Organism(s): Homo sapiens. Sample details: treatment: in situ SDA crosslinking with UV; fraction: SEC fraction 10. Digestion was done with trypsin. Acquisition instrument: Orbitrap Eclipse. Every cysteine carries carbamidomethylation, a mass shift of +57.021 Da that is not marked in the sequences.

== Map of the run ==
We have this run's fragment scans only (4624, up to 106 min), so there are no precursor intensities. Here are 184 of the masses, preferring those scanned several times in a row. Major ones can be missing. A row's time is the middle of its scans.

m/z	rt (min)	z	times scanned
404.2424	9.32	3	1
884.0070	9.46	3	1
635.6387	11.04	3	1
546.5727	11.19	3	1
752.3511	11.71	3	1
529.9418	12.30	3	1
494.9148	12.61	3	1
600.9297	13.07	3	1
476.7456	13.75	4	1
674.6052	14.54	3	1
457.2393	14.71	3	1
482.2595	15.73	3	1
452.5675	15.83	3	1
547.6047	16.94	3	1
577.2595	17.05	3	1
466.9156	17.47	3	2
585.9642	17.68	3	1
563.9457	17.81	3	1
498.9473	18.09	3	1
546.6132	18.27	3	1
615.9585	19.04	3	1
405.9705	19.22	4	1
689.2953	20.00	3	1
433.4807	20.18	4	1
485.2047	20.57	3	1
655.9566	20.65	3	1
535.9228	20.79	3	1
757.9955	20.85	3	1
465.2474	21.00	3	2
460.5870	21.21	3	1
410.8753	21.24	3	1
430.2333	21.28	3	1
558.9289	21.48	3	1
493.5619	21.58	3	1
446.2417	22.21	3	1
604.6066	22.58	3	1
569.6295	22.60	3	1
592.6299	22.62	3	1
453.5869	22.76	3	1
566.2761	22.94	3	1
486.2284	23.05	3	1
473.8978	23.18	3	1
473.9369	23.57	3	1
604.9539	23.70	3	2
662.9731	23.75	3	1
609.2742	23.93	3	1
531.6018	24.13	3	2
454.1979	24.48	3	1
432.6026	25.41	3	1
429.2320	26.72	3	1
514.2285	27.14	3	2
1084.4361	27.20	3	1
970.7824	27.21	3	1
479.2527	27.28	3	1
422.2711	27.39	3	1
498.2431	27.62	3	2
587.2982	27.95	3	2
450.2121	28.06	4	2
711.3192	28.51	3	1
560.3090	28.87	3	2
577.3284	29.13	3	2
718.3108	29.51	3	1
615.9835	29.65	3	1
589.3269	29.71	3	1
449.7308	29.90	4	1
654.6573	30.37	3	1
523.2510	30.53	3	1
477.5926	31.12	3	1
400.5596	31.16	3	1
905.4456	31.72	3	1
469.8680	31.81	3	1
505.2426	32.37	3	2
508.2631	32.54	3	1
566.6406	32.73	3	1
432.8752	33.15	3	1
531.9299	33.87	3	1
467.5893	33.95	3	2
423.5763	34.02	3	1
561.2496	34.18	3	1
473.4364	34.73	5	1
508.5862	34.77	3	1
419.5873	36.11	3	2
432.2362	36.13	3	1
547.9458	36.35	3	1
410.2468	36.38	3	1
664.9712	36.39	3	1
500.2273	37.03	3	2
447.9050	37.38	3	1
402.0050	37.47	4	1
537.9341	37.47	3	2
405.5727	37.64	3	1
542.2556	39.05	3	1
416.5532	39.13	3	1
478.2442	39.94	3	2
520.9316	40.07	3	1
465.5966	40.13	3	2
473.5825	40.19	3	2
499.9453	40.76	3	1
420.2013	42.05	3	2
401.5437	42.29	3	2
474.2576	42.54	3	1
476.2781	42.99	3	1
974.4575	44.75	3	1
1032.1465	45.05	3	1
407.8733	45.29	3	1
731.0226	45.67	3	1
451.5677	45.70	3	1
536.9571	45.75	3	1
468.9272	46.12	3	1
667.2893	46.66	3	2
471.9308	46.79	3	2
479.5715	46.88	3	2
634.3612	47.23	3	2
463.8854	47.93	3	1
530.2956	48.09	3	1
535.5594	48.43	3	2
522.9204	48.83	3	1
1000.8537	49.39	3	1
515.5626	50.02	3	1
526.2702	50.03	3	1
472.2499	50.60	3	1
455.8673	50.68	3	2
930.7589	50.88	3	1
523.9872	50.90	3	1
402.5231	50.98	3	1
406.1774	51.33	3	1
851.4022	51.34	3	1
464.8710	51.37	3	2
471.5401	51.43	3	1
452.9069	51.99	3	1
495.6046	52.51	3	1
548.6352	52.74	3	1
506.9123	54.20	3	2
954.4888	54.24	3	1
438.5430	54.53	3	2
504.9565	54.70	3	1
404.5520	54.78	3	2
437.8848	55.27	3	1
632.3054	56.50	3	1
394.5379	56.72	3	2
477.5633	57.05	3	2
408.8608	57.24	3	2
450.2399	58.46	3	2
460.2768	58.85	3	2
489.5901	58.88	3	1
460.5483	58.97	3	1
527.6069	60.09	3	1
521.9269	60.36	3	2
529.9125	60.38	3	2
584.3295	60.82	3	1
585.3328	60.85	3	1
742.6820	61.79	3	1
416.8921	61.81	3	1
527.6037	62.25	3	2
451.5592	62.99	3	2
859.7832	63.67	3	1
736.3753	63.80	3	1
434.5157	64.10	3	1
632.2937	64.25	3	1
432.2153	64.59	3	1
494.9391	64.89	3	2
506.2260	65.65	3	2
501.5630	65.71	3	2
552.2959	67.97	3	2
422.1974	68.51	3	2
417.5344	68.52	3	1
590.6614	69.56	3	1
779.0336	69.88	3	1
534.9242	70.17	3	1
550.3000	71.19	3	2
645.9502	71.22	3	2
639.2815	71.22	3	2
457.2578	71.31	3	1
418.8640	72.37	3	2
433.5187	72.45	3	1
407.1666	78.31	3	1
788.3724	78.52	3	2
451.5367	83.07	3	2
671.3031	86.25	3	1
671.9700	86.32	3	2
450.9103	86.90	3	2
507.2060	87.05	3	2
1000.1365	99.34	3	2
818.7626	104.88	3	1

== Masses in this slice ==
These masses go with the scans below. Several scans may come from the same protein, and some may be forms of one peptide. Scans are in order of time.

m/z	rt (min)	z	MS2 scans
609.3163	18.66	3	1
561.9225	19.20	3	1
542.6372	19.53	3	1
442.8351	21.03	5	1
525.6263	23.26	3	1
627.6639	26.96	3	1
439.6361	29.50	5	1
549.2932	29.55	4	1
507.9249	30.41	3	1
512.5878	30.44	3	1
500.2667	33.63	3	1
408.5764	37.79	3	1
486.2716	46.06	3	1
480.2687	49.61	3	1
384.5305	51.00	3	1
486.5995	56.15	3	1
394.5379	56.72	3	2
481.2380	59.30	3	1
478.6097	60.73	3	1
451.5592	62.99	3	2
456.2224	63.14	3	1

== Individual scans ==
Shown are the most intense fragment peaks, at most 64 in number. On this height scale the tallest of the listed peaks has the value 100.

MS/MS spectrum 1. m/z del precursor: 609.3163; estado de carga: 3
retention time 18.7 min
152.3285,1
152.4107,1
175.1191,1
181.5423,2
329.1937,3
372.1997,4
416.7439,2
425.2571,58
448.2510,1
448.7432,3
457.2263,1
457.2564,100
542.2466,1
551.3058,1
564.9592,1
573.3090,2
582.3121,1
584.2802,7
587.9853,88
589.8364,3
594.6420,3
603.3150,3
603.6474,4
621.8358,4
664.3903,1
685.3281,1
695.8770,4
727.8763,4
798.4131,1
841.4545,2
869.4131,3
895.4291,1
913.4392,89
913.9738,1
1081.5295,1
Candidate: TNRPDTLDPALM(ox)RPGR (confidence 0.98)
Fragment annotation:
mz,ion
175.12,y1
329.19,y3
372.20,b3
425.26,y8-CH4SO++
448.74,y8-NH3++
457.23,b8++
457.26,y8++
542.25,int. PDTLD
584.28,b5
587.99,prec-CH4SO+++
589.84,y11-CH4SO++
603.32,prec-H2O+++
603.65,prec-NH3+++
621.84,y11++
685.33,b6
695.88,y13-CH4SO++
727.88,y13++
798.41,b7
895.43,b8-H2O
913.44,b8
1081.53,b10

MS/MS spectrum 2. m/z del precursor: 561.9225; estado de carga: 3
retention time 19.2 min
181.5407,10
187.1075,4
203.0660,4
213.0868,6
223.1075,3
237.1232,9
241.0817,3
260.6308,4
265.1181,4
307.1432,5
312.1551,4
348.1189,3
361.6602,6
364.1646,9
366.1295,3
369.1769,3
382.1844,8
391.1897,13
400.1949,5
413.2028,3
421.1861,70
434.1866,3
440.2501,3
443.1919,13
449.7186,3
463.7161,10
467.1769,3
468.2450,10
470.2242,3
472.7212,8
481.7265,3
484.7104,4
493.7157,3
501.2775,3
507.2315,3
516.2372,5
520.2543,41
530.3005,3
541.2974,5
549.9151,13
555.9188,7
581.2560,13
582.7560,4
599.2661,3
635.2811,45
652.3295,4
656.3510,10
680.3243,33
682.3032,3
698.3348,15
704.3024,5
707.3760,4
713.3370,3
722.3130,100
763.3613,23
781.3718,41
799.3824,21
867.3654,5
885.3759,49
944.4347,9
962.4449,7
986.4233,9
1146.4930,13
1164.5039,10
Candidate: EEKPDVTYSDVGGCK (confidence 0.99)
Fragment annotation:
mz,ion
203.07,int. SD
213.09,int. PD
237.12,int. TY-CO
241.08,b2-H2O
260.63,y5++
265.12,int. TY
307.14,y2
312.16,int. PDV
348.12,int. YSD-H2O
361.66,y7++
364.16,y3
366.13,int. YSD
369.18,b3-H2O
391.19,b7-H2O++
400.19,b7++
413.20,int. PDVT
421.19,y4
434.19,y8-H2O++
440.25,int. KPDV
443.19,y8++
467.18,int. TYSD
470.22,int. EKPD
472.72,b8-H2O++
481.73,b8++
484.71,y9-H2O++
493.72,y9++
516.24,b9-H2O++
520.25,y5
555.92,prec-H2O+++
581.26,b5-H2O
582.76,b10++
599.27,b5
635.28,y6
680.32,b6-H2O
698.33,b6
704.30,y7-H2O
713.34,y13++
722.31,y7
781.37,b7-H2O
799.38,b7
867.37,y8-H2O
885.38,y8
944.43,b8-H2O
962.44,b8
986.42,y9
1146.49,b10-H2O
1164.50,b10

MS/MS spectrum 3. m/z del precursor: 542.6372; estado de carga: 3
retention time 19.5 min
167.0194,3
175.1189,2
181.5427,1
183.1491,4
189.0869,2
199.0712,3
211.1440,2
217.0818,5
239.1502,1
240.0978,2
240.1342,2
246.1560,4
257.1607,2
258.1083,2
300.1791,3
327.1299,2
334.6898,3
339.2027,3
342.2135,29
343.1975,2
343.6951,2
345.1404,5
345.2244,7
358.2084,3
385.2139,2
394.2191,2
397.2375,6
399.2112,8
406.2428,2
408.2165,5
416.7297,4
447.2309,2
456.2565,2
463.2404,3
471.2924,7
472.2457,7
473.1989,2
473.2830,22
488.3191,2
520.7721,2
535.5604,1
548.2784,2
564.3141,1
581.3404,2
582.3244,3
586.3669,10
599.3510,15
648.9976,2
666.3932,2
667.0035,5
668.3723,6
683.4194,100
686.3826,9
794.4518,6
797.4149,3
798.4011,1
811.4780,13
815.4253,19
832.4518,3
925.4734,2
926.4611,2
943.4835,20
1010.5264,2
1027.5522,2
Candidate: KQTLQSEQPLQVAR (confidence 0.99)
Fragment annotation:
mz,ion
175.12,y1
183.15,int. PL-CO
189.09,int. SE-CO
199.07,int. SE-H2O
211.14,int. PL
217.08,int. SE
239.15,b2-H2O
240.10,int. EQ-H2O
240.13,b2-NH3
246.16,y2
257.16,b2
258.11,int. EQ
300.18,b5++
327.13,int. QSE-H2O
334.69,b6-H2O++
339.20,int. QPL
342.21,y6++
343.20,int. QTL
343.70,b6++
345.14,int. QSE
345.22,y3
358.21,b3
399.21,b7-H2O++
406.24,y7++
408.22,b7++
456.26,y4-NH3
463.24,b8-H2O++
471.29,b4
472.25,b8++
473.20,int. QSEQ
473.28,y4
520.77,b9++
581.34,b5-H2O
582.32,b5-NH3
586.37,y5
599.35,b5
666.39,y6-NH3
668.37,b6-H2O
683.42,y6
686.38,b6
794.45,y7-NH3
797.41,b7-H2O
798.40,b7-NH3
811.48,y7
815.43,b7
925.47,b8-H2O
926.46,b8-NH3
943.48,b8
1010.53,y9-NH3
1027.55,y9

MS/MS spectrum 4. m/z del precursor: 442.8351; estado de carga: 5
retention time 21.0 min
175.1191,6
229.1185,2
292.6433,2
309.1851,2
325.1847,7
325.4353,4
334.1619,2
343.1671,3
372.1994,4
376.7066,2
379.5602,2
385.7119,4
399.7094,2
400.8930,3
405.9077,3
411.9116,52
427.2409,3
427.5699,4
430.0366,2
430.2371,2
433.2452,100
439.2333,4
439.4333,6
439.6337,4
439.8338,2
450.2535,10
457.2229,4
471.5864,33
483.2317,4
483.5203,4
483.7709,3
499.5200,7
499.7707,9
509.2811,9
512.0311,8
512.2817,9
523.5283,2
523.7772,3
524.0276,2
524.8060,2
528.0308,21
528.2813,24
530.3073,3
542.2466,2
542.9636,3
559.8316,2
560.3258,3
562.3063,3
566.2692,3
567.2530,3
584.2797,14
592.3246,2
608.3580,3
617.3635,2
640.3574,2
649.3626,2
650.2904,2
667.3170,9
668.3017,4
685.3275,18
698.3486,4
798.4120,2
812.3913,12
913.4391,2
Against scan 1, this peptide measures about 384.21 Da heavier. Shared peaks include scan 1's b3, b5, b6, b7, b8, b8++ and y1. Moved by the same mass, divided by the ion's charge: that scan's y8++ to 649.36 (y11++ here).
Candidate: TNRPDTLDPALM(ox)RPGRLDR (confidence 0.75); else TNRPDTLDPALMRP(ox)GRLDR (confidence 0.10)
The fragments leave the site open.
Fragment annotation, assuming the first:
mz,ion
175.12,y1
229.12,int. LD
292.64,b5++
334.16,b6-H2O++
343.17,b6++
372.20,b3
399.71,b7++
400.89,y10+++
430.04,prec-CH4SO^5
430.24,prec-CH4SO^5 13C
433.25,y11+++
439.23,prec-H2O^5
439.43,prec-NH3^5
439.63,prec-NH3^5 13C
439.83,prec-NH3^5 13C2
457.22,b8++
471.59,y12+++
483.23,int. NRPD
499.77,y8-H2O++
509.28,y13+++
542.25,int. PDTLD
542.96,y14+++
566.27,b5-H2O
567.25,b5-NH3
584.28,b5
592.32,y10-NH3++
617.36,y11-CH4SO++
640.36,y11-H2O++
649.36,y11++
667.32,b6-H2O
668.30,b6-NH3
685.33,b6
798.41,b7
913.44,b8

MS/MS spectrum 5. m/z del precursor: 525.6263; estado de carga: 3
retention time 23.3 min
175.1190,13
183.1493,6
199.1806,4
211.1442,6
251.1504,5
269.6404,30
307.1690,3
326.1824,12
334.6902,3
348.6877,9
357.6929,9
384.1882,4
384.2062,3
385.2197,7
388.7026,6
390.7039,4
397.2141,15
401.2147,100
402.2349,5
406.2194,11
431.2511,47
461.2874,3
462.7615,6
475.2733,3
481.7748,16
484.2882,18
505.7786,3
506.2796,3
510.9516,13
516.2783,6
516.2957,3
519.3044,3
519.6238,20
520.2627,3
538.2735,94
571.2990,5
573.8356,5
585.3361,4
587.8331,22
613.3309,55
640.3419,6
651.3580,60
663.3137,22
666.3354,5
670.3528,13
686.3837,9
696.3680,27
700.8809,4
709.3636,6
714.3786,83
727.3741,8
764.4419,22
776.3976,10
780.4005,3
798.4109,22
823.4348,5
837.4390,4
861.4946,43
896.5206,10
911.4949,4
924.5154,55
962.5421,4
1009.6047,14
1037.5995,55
Candidate: REVVETPLLHPER (confidence 0.99)
Fragment annotation:
mz,ion
175.12,y1
183.15,int. PL-CO
211.14,int. PL
251.15,int. LH
269.64,y4++
307.17,b5++
326.18,y5++
348.69,b6-H2O++
357.69,b6++
384.19,y3-NH3
385.22,b3
397.21,b7-H2O++
401.21,y3
406.22,b7++
431.25,y7++
461.29,int. PLLH
462.76,b8++
481.77,y8++
484.29,b4
519.30,b9++
519.62,prec-H2O+++
520.26,y4-H2O
538.27,y4
585.34,a5
587.83,b10++
613.33,b5
651.36,y5
686.38,a6
696.37,b6-H2O
700.88,b12++
714.38,b6
764.44,y6
861.49,y7
896.52,a8
924.52,b8
962.54,y8
1009.60,a9
1037.60,b9

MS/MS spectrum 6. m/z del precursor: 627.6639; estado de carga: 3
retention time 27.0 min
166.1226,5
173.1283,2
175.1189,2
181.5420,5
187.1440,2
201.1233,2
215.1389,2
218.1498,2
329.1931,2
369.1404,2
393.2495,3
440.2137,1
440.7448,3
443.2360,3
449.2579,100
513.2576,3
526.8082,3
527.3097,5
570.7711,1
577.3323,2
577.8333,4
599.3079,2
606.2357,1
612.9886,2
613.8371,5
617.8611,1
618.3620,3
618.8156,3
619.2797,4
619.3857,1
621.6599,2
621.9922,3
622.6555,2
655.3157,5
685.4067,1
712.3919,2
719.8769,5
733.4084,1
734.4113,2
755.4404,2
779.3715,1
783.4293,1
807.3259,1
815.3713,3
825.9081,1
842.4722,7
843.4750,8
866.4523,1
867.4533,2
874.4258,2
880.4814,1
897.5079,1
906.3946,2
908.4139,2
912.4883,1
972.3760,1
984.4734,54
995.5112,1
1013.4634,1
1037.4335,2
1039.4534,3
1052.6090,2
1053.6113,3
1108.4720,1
Candidate: ATNRPDTLDPALMRPGR (confidence 0.90)
Fragment annotation:
mz,ion
175.12,y1
187.14,int. TL-CO
215.14,int. TL
329.19,y3
440.74,y8-NH3++
443.24,b4
449.26,y8++
599.31,y5-NH3
613.84,y11++
621.66,prec-H2O+++
621.99,prec-NH3+++
655.32,b6
712.39,y6-NH3
719.88,y13++
783.43,y7-NH3
880.48,y8-NH3
897.51,y8
984.47,b9
995.51,y9-NH3

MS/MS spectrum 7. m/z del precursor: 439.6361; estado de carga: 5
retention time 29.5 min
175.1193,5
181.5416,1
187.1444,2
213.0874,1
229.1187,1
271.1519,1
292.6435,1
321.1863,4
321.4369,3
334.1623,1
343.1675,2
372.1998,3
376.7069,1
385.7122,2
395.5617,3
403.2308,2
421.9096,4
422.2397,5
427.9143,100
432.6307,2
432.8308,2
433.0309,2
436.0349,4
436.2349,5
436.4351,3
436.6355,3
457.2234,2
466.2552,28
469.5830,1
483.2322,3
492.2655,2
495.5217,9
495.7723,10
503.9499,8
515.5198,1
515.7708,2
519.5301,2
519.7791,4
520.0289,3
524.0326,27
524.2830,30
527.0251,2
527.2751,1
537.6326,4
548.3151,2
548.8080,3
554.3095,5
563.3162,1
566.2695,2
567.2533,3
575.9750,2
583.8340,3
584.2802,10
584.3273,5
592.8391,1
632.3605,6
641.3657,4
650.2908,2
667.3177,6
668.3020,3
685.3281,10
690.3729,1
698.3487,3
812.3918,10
Compared with scan 1, the neutral mass is about 368.22 Da heavier. Shared peaks include scan 1's b3, b5, b6, b8++ and y1. Shifted by that mass, divided by the ion's charge: scan 1's y8++ to 641.37 (y11++ here).
Candidate: TNRPDTLDPALMRPGRLDR (confidence 0.99)
Fragment annotation:
mz,ion
175.12,y1
213.09,int. PD
229.12,int. LD
271.15,int. NR
292.64,b5++
334.16,b6-H2O++
343.17,b6++
372.20,b3
395.56,y10+++
403.23,y3
427.91,y11+++
436.03,prec-H2O^5
436.23,prec-NH3^5
436.44,prec-NH3^5 13C
436.64,prec-NH3^5 13C2
457.22,b8++
466.26,y12+++
483.23,int. NRPD
492.27,y8-NH3++
503.95,y13+++
537.63,y14+++
548.32,y9-H2O++
548.81,y9-NH3++
566.27,b5-H2O
567.25,b5-NH3
575.98,y15+++
583.83,y10-H2O++
584.28,b5
584.33,y10-NH3++
592.84,y10++
632.36,y11-H2O++
641.37,y11++
667.32,b6-H2O
668.30,b6-NH3
685.33,b6

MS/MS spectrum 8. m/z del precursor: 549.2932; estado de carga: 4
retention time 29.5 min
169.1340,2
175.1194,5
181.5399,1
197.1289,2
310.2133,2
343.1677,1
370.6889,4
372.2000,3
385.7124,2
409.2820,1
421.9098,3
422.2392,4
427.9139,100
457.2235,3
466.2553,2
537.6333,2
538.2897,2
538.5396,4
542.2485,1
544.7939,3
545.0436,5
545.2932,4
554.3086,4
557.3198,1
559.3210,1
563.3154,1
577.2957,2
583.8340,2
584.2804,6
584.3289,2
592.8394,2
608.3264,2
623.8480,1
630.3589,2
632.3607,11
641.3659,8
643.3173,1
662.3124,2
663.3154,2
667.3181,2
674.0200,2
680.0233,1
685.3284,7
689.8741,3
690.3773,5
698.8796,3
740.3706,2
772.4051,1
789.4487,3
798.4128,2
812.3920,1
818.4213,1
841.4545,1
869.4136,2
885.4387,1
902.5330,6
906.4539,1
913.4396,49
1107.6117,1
The same neutral mass as scan 7, in a different charge state and at about the same time. The peaks in common include scan 7's b6++, b8++, y1, y10++, y11++, y11+++, y12+++ and y14+++.
Candidate: TNRPDTLDPALMRPGRLDR (confidence 0.99)
Fragment annotation:
mz,ion
175.12,y1
343.17,b6++
372.20,b3
427.91,y11+++
457.22,b8++
466.26,y12+++
537.63,y14+++
542.25,int. PDTLD
544.79,prec-H2O++++
545.04,prec-NH3++++
545.29,prec-NH3++++ 13C
557.32,y9++
583.83,y10-H2O++
584.28,b5
584.33,y10-NH3++
592.84,y10++
608.33,y16+++
632.36,y11-H2O++
641.37,y11++
667.32,b6-H2O
674.02,b18+++
685.33,b6
689.87,y12-H2O++
698.88,y12++
798.41,b7
818.42,b15++
913.44,b8

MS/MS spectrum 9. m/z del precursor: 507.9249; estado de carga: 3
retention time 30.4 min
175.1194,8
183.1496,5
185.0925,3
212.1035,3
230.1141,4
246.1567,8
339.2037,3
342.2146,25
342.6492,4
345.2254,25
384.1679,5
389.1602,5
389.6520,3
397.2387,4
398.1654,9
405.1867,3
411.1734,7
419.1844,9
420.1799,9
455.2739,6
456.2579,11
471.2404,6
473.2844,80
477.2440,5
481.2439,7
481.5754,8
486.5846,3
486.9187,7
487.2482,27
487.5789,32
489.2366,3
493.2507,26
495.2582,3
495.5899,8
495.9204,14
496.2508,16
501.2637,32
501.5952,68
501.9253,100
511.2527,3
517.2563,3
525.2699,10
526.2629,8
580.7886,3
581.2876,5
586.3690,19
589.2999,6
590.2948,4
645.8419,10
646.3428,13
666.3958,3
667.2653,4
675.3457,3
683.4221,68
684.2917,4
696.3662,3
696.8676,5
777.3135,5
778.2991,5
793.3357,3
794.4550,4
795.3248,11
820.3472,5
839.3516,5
Compared with scan 3, this peptide measures about 104.14 Da lighter. Recurring here: scan 3's y1, y2, y3, y4, y5, y6 and y6++. Moved by the same mass: that scan's b8 to 839.35 (b7 here).
Candidate: QTLQSEQPLQVAR plus an aluminium ion in place of three protons (+23.958 Da), site not determined (confidence 0.90)
Fragment annotation:
mz,ion
175.12,y1
212.10,b2-H2O
230.11,b2
246.16,y2
339.20,int. QPL
342.21,y6++
345.23,y3
455.27,y4-H2O
456.26,y4-NH3
473.28,y4
501.93,prec-H2O+++
517.26,y9-H2O++
526.26,y9++
581.29,y10-H2O++
586.37,y5
590.29,y10++
666.40,y6-NH3
683.42,y6
794.46,y7-NH3
839.35,b7

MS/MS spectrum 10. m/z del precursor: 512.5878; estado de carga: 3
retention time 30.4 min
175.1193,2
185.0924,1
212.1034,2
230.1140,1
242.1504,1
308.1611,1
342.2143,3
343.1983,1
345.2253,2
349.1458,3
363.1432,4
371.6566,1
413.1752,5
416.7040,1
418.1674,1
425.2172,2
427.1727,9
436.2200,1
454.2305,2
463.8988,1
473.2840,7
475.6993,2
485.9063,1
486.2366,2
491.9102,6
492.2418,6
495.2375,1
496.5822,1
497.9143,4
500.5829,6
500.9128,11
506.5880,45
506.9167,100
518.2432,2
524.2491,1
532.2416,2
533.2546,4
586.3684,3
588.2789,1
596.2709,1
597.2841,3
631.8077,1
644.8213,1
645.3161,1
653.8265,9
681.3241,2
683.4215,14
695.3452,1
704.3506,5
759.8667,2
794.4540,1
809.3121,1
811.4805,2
Compared with scan 9, this peptide measures about 13.99 Da heavier. Shared peaks include scan 9's b2, y1, y3, y4, y5, y6 and y6++. Moved by the same mass, divided by the ion's charge: scan 9's y9++ to 533.25, y10++ to 597.28.
Candidate: QTLQSEQPLQVAR with a calcium ion in place of two protons (+37.947 Da) (unlocalised) (confidence 0.90)
Fragment annotation:
mz,ion
175.12,y1
212.10,b2-H2O
230.11,b2
242.15,int. LQ
342.21,y6++
343.20,b3
345.23,y3
436.22,y11+++
454.23,b4-NH3
473.28,y4
506.59,prec-H2O+++
506.92,prec-NH3+++
524.25,y9-H2O++
533.25,y9++
586.37,y5
588.28,y10-H2O++
597.28,y10++
644.82,y11-H2O++
645.32,y11-NH3++
653.83,y11++
683.42,y6
695.35,y12-H2O++
704.35,y12++
794.45,y7-NH3
811.48,y7

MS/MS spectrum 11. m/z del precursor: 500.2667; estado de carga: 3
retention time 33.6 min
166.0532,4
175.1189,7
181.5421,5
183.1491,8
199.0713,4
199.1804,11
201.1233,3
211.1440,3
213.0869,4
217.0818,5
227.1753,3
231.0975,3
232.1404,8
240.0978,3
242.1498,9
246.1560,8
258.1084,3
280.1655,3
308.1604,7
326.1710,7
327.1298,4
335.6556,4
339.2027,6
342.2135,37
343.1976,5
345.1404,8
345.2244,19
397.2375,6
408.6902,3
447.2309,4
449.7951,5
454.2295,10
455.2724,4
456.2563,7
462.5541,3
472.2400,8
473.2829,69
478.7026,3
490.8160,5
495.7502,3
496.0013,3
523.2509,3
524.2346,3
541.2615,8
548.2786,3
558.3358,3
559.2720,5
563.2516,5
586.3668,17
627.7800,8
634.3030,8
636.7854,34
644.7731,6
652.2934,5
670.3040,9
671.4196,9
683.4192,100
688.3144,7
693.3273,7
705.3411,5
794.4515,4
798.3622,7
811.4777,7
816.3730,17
Against scan 9, the neutral mass is about 22.97 Da lighter. Recurring here: scan 9's y1, y2, y3, y4, y5, y6 and y6++. Moved by the same mass: scan 9's b7 to 816.37.
Candidate: Q(deam)TLQSEQPLQVAR (confidence 0.80); else QTLQ(deam)SEQPLQVAR (confidence 0.20)
The fragments leave the site open.
Fragment annotation, assuming the first:
mz,ion
175.12,y1
183.15,int. PL-CO
199.07,int. SE-H2O
211.14,int. PL
213.09,b2-H2O
217.08,int. SE
231.10,b2
240.10,int. EQ-H2O
242.15,int. LQ
246.16,y2
258.11,int. EQ
326.17,b3-H2O
327.13,int. QSE-H2O
339.20,int. QPL
342.21,y6++
343.20,int. TLQ
345.14,int. QSE
345.22,y3
454.23,b4-H2O
455.27,y4-H2O
456.26,y4-NH3
472.24,b4
473.28,y4
541.26,b5-H2O
559.27,b5
586.37,y5
670.30,b6-H2O
683.42,y6
688.31,b6
794.45,y7-NH3
798.36,b7-H2O
811.48,y7
816.37,b7

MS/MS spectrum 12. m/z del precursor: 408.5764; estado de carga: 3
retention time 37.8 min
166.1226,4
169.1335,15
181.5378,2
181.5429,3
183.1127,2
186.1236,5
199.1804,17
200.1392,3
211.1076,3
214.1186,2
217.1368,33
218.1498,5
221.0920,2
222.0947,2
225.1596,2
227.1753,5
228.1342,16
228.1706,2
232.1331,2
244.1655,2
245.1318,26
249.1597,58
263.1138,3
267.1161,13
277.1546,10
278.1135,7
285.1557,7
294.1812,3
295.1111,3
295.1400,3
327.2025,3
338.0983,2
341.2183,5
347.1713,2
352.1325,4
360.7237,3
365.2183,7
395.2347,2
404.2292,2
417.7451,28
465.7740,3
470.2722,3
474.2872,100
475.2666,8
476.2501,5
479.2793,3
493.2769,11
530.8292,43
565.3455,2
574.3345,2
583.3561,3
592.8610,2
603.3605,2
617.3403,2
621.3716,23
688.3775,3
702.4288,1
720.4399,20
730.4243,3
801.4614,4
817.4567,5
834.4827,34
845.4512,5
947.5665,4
Candidate: YIINVKQFAK (confidence 0.99)
Fragment annotation:
mz,ion
183.11,y3++
186.12,int. NV-CO
199.18,int. II-CO
200.14,y2-H2O
214.12,int. NV
218.15,y2
227.18,int. II
228.13,int. IN
228.17,int. VK
249.16,a2
277.15,b2
327.20,int. INV
341.22,int. IIN
347.17,int. QFA
360.72,y6++
365.22,y3
404.23,int. KQF
417.75,y7++
465.77,y8-NH3++
470.27,int. NVKQ
474.29,y8++
475.27,y4-H2O
476.25,y4-NH3
493.28,y4
530.83,y9++
621.37,y5
720.44,y6
817.46,y7-NH3
834.48,y7
947.57,y8

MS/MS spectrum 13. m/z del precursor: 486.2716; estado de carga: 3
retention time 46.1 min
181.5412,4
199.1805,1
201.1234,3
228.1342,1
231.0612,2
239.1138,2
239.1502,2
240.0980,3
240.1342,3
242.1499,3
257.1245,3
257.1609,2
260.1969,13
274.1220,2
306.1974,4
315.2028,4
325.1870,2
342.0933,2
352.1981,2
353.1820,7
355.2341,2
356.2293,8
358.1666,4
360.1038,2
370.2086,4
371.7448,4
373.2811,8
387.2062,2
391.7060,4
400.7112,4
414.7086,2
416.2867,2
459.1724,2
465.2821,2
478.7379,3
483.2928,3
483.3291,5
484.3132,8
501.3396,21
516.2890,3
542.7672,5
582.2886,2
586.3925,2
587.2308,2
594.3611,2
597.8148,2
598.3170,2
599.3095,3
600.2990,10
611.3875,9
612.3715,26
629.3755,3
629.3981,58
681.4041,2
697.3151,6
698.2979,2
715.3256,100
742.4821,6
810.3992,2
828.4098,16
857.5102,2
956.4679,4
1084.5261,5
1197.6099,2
Candidate: KQVEDDIQQLLK (confidence 0.99)
Fragment annotation:
mz,ion
228.13,int. QV
231.06,int. DD
239.15,b2-H2O
240.13,b2-NH3
242.15,int. IQ
257.12,int. QQ
257.16,b2
260.20,y2
315.20,y5++
342.09,int. EDD-H2O
355.23,int. QLL
356.23,b3
358.17,b6++
360.10,int. EDD
370.21,int. IQQ
371.74,y6++
373.28,y3
414.71,b7++
459.17,int. VEDD
478.74,b8++
483.29,int. IQQL
483.33,y4-H2O
484.31,y4-NH3
501.34,y4
542.77,b9++
582.29,b5-H2O
599.31,b10++
600.30,b5
612.37,y5-NH3
629.40,y5
697.32,b6-H2O
698.30,b6-NH3
715.33,b6
742.48,y6
810.40,b7-H2O
828.41,b7
857.51,y7
956.47,b8
1084.53,b9
1197.61,b10

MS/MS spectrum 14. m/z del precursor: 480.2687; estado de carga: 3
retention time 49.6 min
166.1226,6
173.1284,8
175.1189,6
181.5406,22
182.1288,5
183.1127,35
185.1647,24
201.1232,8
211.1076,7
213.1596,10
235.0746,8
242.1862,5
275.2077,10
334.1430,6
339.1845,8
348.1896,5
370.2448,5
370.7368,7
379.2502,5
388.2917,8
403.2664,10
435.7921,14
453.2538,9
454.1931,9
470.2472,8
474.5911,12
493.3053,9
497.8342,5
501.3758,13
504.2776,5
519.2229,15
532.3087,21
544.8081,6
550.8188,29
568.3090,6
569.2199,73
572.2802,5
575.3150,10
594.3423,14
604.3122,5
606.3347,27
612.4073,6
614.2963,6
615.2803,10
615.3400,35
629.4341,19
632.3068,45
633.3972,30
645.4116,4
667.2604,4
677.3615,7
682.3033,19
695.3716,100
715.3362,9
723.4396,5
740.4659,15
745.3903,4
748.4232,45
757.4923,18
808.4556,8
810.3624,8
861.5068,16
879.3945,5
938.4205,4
Candidate: QVE(-h2o)DDIQQLLKK (confidence 0.75); else QVED(-h2o)DIQQLLKK (confidence 0.10)
The fragments leave the site open.
Fragment annotation, assuming the first:
mz,ion
211.11,b2-NH3
275.21,y2
370.74,y6-NH3++
379.25,y6++
388.29,y3
435.79,y7++
454.19,b4
474.59,prec-NH3+++
493.31,y8++
501.38,y4
550.82,y9++
569.22,b5
606.33,y10++
612.41,y5-NH3
629.43,y5
682.30,b6
740.47,y6-NH3
757.49,y6
810.36,b7
938.42,b8

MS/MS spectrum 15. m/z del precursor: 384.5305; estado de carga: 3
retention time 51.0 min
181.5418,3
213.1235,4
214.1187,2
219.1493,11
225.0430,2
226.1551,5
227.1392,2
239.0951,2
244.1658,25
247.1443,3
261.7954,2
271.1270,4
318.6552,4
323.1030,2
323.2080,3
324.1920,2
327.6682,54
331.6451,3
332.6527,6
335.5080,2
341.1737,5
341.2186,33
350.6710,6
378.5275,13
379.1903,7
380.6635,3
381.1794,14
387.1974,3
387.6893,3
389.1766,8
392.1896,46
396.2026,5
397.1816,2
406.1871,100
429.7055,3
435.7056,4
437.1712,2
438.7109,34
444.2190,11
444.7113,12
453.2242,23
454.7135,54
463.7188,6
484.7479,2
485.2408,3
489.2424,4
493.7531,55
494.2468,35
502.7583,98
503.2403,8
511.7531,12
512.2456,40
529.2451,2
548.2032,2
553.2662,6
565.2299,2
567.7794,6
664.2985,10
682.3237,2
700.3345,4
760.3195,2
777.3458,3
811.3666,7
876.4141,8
Candidate: FVNLGIEPPK with a calcium ion in place of two protons (+37.947 Da); the site is not settled (confidence 0.90)
Fragment annotation:
mz,ion
219.15,a2
226.16,y2-H2O
227.14,y2-NH3
244.17,y2
247.14,b2
323.21,y3-H2O
324.19,y3-NH3
335.51,y9+++
341.22,y3
378.53,prec-H2O+++
387.20,y7-H2O++
387.69,y7-NH3++
396.20,y7++
444.22,y8-H2O++
444.71,y8-NH3++
453.22,y8++
493.75,y9-H2O++
494.25,y9-NH3++
502.76,y9++
811.37,b7

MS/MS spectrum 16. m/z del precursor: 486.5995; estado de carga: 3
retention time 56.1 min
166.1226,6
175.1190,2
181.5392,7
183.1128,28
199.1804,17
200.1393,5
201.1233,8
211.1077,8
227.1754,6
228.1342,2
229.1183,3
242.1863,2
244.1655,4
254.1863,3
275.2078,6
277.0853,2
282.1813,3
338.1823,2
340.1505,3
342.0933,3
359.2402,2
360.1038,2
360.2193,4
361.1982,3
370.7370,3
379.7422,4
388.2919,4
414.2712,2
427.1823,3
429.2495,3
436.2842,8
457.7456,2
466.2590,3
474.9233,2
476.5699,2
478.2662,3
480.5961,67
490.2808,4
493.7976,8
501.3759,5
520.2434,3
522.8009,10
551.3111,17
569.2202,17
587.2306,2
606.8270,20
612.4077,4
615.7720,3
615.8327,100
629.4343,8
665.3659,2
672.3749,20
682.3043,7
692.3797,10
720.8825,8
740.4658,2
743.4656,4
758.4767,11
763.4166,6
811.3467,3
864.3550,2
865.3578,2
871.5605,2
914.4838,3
Candidate: QVEDDIQ(deam)QLLKK (confidence 0.98)
Fragment annotation:
mz,ion
199.18,int. LL-CO
200.14,a2
201.12,int. VE-CO
211.11,b2-NH3
227.18,int. LL
228.13,b2
229.12,int. VE
242.19,int. LK
275.21,y2
340.15,b3-NH3
342.09,int. EDD-H2O
360.10,int. EDD
379.74,y6++
388.29,y3
436.28,y7++
480.60,prec-H2O+++
493.80,y8++
501.38,y4
551.31,y9++
569.22,b5-H2O
587.23,b5
606.83,y10-H2O++
612.41,y5-NH3
615.83,y10++
629.43,y5
665.37,y11++
682.30,b6-H2O
758.48,y6
811.35,b7-H2O
871.56,y7

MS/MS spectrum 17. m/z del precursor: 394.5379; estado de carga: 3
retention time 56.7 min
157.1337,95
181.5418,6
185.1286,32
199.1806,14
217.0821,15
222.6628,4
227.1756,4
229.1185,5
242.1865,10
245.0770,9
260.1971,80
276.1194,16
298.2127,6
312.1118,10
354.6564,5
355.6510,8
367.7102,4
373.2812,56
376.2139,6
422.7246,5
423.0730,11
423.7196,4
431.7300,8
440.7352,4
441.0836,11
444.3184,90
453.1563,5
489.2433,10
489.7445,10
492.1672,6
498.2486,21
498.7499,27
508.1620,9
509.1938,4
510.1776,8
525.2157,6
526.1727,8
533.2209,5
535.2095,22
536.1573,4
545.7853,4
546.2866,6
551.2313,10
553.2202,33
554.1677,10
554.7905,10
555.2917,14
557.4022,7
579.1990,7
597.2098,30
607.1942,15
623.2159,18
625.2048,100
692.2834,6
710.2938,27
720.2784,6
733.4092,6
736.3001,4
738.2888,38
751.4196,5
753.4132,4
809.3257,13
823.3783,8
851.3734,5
Candidate: ALDEGDIALLK and an aluminium ion in place of three protons (+23.958 Da), position not fixed by the fragments (confidence 0.90)
Fragment annotation:
mz,ion
157.13,a2
185.13,b2
199.18,int. LL-CO
217.08,int. DE-CO
222.66,y4++
227.18,int. LL
229.12,int. LD
242.19,y2-H2O
245.08,int. DE
260.20,y2
298.21,int. IAL
373.28,y3
441.08,int. DEGD(al)
444.32,y4
557.40,y5
597.21,a6
607.19,b6-H2O
625.20,b6
710.29,a7
720.28,b7-H2O
738.29,b7
753.41,y7
809.33,b8

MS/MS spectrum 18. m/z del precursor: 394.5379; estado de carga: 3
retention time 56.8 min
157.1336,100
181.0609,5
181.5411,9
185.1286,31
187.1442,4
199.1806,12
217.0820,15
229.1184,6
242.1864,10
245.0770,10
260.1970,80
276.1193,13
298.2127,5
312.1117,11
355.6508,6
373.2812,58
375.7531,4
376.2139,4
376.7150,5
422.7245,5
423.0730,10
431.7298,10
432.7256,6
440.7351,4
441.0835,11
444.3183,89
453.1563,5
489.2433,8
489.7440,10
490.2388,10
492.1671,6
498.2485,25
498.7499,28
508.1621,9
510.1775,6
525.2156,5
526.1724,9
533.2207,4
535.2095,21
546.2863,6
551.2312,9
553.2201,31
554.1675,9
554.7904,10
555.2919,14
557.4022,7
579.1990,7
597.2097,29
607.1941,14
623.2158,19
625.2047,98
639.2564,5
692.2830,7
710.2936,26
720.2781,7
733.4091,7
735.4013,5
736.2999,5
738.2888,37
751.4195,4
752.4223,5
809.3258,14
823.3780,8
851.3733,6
The same neutral mass and time as scan 17, whose b2, b6, b7, b8, y2, y3, y4 and y5 recur. So this is probably the same peptide, although on its own this scan gives no match.
Candidate: no peptide assigned

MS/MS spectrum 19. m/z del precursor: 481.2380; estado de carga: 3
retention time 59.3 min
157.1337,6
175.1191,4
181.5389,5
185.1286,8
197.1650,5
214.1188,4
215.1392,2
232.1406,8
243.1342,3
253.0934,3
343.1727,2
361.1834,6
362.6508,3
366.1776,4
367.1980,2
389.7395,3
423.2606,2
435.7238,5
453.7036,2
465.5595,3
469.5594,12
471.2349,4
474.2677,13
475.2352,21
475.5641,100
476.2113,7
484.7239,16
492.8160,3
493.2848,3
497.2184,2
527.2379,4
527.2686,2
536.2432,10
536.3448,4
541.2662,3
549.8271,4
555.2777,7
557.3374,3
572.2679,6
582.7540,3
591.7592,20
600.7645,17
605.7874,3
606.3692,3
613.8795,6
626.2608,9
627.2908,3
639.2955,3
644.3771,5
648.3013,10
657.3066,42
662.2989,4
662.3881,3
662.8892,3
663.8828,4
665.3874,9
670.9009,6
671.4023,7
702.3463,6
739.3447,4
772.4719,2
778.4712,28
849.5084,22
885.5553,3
Candidate: KIEFSLPDLEGR, carrying a calcium ion in place of two protons (+37.947 Da) at an undetermined site (confidence 0.90)
Fragment annotation:
mz,ion
175.12,y1
215.14,int. IE-CO
232.14,y2
243.13,int. IE
343.17,y3-H2O
361.18,y3
362.65,y6++
453.70,y8-H2O++
474.27,y4
475.24,prec-H2O+++
475.56,prec-NH3+++
476.21,b8-NH3++
484.72,b8++
527.24,y9-H2O++
536.24,y9++
541.27,b9++
591.76,y10-H2O++
600.76,y10++
605.79,b10++
648.30,y11-H2O++
657.31,y11++

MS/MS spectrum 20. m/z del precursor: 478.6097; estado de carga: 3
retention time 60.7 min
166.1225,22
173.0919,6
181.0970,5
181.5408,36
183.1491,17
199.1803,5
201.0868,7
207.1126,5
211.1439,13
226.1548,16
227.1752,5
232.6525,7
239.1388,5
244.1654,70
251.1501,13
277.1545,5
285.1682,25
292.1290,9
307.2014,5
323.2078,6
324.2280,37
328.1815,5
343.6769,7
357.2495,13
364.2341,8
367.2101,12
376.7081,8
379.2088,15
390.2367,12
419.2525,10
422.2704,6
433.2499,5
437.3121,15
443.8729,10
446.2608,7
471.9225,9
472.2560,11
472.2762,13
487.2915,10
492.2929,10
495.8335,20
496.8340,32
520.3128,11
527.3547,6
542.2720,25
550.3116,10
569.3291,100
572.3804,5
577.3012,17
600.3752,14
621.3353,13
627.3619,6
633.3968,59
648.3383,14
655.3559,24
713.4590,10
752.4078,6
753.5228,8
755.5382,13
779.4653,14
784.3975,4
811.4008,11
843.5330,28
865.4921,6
Candidate: YQIHIPLPPKID (confidence 0.99)
Fragment annotation:
mz,ion
285.17,y5++
292.13,b2
323.21,int. PPK
324.23,int. IPL
328.18,b5++
364.23,int. IHI
376.71,b6++
379.21,int. QIH
390.24,y7++
433.25,b7++
472.28,y4
492.29,int. QIHI
542.27,b4
569.33,y5
627.36,y11-NH3++
655.36,b5
752.41,b6
779.47,y7
865.49,b7

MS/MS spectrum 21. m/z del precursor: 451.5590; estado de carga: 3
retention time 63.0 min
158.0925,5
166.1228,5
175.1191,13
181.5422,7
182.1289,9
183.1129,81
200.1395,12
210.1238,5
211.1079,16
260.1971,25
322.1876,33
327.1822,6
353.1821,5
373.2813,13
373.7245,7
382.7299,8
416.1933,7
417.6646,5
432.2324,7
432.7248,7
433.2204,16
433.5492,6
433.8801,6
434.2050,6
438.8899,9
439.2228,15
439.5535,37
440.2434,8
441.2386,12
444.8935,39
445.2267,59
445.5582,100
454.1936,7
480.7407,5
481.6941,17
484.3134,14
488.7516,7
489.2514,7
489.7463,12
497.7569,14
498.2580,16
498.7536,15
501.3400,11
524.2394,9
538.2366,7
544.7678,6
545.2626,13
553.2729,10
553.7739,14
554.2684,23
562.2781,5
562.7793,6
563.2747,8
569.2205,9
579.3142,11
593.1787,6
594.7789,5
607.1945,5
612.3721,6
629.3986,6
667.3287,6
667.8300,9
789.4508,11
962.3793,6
Compared with scan 13, this peptide measures about 104.14 Da lighter. Recurring here: scan 13's y2, y3, y4 and y5.
Candidate: QVEDDIQQLLK and an aluminium ion in place of three protons (+23.958 Da), position not fixed by the fragments (confidence 0.90)
Fragment annotation:
mz,ion
200.14,a2
210.12,b2-H2O
211.11,b2-NH3
260.20,y2
373.28,y3
432.23,y7-H2O++
432.72,y7-NH3++
441.24,y7++
445.56,prec-H2O+++
454.19,b4-H2O
484.31,y4-NH3
489.75,y8-H2O++
498.75,y8++
501.34,y4
554.27,y9-H2O++
563.27,y9++
593.18,b5-H2O
612.37,y5-NH3
629.40,y5
962.38,b8-H2O

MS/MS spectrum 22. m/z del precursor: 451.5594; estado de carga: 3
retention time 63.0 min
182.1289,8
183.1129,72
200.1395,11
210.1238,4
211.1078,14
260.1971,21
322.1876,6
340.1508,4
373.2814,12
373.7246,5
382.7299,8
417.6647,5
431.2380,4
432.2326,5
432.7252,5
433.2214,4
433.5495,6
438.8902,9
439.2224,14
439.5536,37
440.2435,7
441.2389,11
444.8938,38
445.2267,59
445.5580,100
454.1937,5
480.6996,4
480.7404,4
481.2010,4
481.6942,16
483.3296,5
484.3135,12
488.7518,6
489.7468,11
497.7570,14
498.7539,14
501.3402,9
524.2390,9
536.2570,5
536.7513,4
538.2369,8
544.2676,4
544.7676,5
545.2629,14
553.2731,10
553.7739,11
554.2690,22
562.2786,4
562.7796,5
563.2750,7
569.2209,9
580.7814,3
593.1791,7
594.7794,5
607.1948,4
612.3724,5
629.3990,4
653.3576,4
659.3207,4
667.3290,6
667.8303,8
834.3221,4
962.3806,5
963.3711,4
The same precursor as scan 21 and at about the same time. Shared peaks include that scan's y2, y3, y4, y5, y7++, y8++ and y9++.
Candidate: QVEDDIQQLLK and an aluminium ion in place of three protons (+23.958 Da), position not fixed by the fragments (confidence 0.90)
Fragment annotation:
mz,ion
200.14,a2
210.12,b2-H2O
211.11,b2-NH3
260.20,y2
340.15,b3-NH3
373.28,y3
432.23,y7-H2O++
432.73,y7-NH3++
441.24,y7++
445.56,prec-H2O+++
454.19,b4-H2O
483.33,y4-H2O
484.31,y4-NH3
489.75,y8-H2O++
498.75,y8++
501.34,y4
554.27,y9-H2O++
563.28,y9++
593.18,b5-H2O
612.37,y5-NH3
629.40,y5
834.32,b7-H2O
962.38,b8-H2O
963.37,b8-NH3

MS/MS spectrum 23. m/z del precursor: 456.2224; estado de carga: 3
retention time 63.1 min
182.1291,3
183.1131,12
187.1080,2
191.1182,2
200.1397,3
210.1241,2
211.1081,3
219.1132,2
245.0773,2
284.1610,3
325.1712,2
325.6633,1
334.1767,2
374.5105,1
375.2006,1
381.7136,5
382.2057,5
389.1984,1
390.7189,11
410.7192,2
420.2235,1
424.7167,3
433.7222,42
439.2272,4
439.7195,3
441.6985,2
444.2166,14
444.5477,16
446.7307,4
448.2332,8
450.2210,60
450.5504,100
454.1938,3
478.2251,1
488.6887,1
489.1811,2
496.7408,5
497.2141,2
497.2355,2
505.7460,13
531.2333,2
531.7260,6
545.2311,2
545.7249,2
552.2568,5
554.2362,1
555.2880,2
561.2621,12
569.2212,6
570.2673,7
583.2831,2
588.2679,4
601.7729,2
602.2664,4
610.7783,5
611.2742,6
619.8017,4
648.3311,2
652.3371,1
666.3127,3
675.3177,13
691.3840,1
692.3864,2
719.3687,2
Candidate: unidentified

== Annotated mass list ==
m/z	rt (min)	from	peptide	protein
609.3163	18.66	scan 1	TNRPDTLDPALM(ox)RPGR	PSMC2
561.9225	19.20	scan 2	EEKPDVTYSDVGGCK	PSMC2
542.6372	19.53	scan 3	KQTLQSEQPLQVAR	PSMC2
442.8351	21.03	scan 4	TNRPDTLDPALM(ox)RPGRLDR (site uncertain)	PSMC2
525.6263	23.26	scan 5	REVVETPLLHPER	PSMC2
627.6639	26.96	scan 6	ATNRPDTLDPALMRPGR	PSMC2
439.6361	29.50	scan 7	TNRPDTLDPALMRPGRLDR	PSMC2
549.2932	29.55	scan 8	TNRPDTLDPALMRPGRLDR	PSMC2
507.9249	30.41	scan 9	QTLQSEQPLQVAR, carrying an aluminium ion in place of three protons (+23.958 Da) at an undetermined site	PSMC2
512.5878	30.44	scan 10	QTLQSEQPLQVAR with a calcium ion in place of two protons (+37.947 Da) (unlocalised)	PSMC2
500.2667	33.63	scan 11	Q(deam)TLQSEQPLQVAR (site uncertain)	PSMC2
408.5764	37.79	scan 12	YIINVKQFAK	PSMC2
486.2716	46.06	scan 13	KQVEDDIQQLLK	PSMC2
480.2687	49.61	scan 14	QVE(-h2o)DDIQQLLKK (site uncertain)	PSMC2
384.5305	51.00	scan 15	FVNLGIEPPK with a calcium ion in place of two protons (+37.947 Da); the site is not settled	PSMC2
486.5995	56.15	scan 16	QVEDDIQ(deam)QLLKK	PSMC2
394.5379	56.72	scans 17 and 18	ALDEGDIALLK and an aluminium ion in place of three protons (+23.958 Da), position not fixed by the fragments	PSMC2
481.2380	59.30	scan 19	KIEFSLPDLEGR, carrying a calcium ion in place of two protons (+37.947 Da) at an undetermined site	PSMC2
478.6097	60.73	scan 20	YQIHIPLPPKID	PSMC2
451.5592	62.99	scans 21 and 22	QVEDDIQQLLK with an aluminium ion in place of three protons (+23.958 Da); the site is not settled	PSMC2
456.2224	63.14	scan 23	unknown	-

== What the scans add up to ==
- Scans 1, 2, 3, 4, 5, 6, 7, 8, 9, 10, 11, 12, 13, 14, 15, 16, 17, 19, 20, 21 and 22: 15 peptides of 26S proteasome regulatory subunit 7 (PSMC2, P35998). These scans cover residues 24-34, 46-58, 84-97, 111-120, 147-158, 167-181, 188-210 and 320-351 of its 433 residues.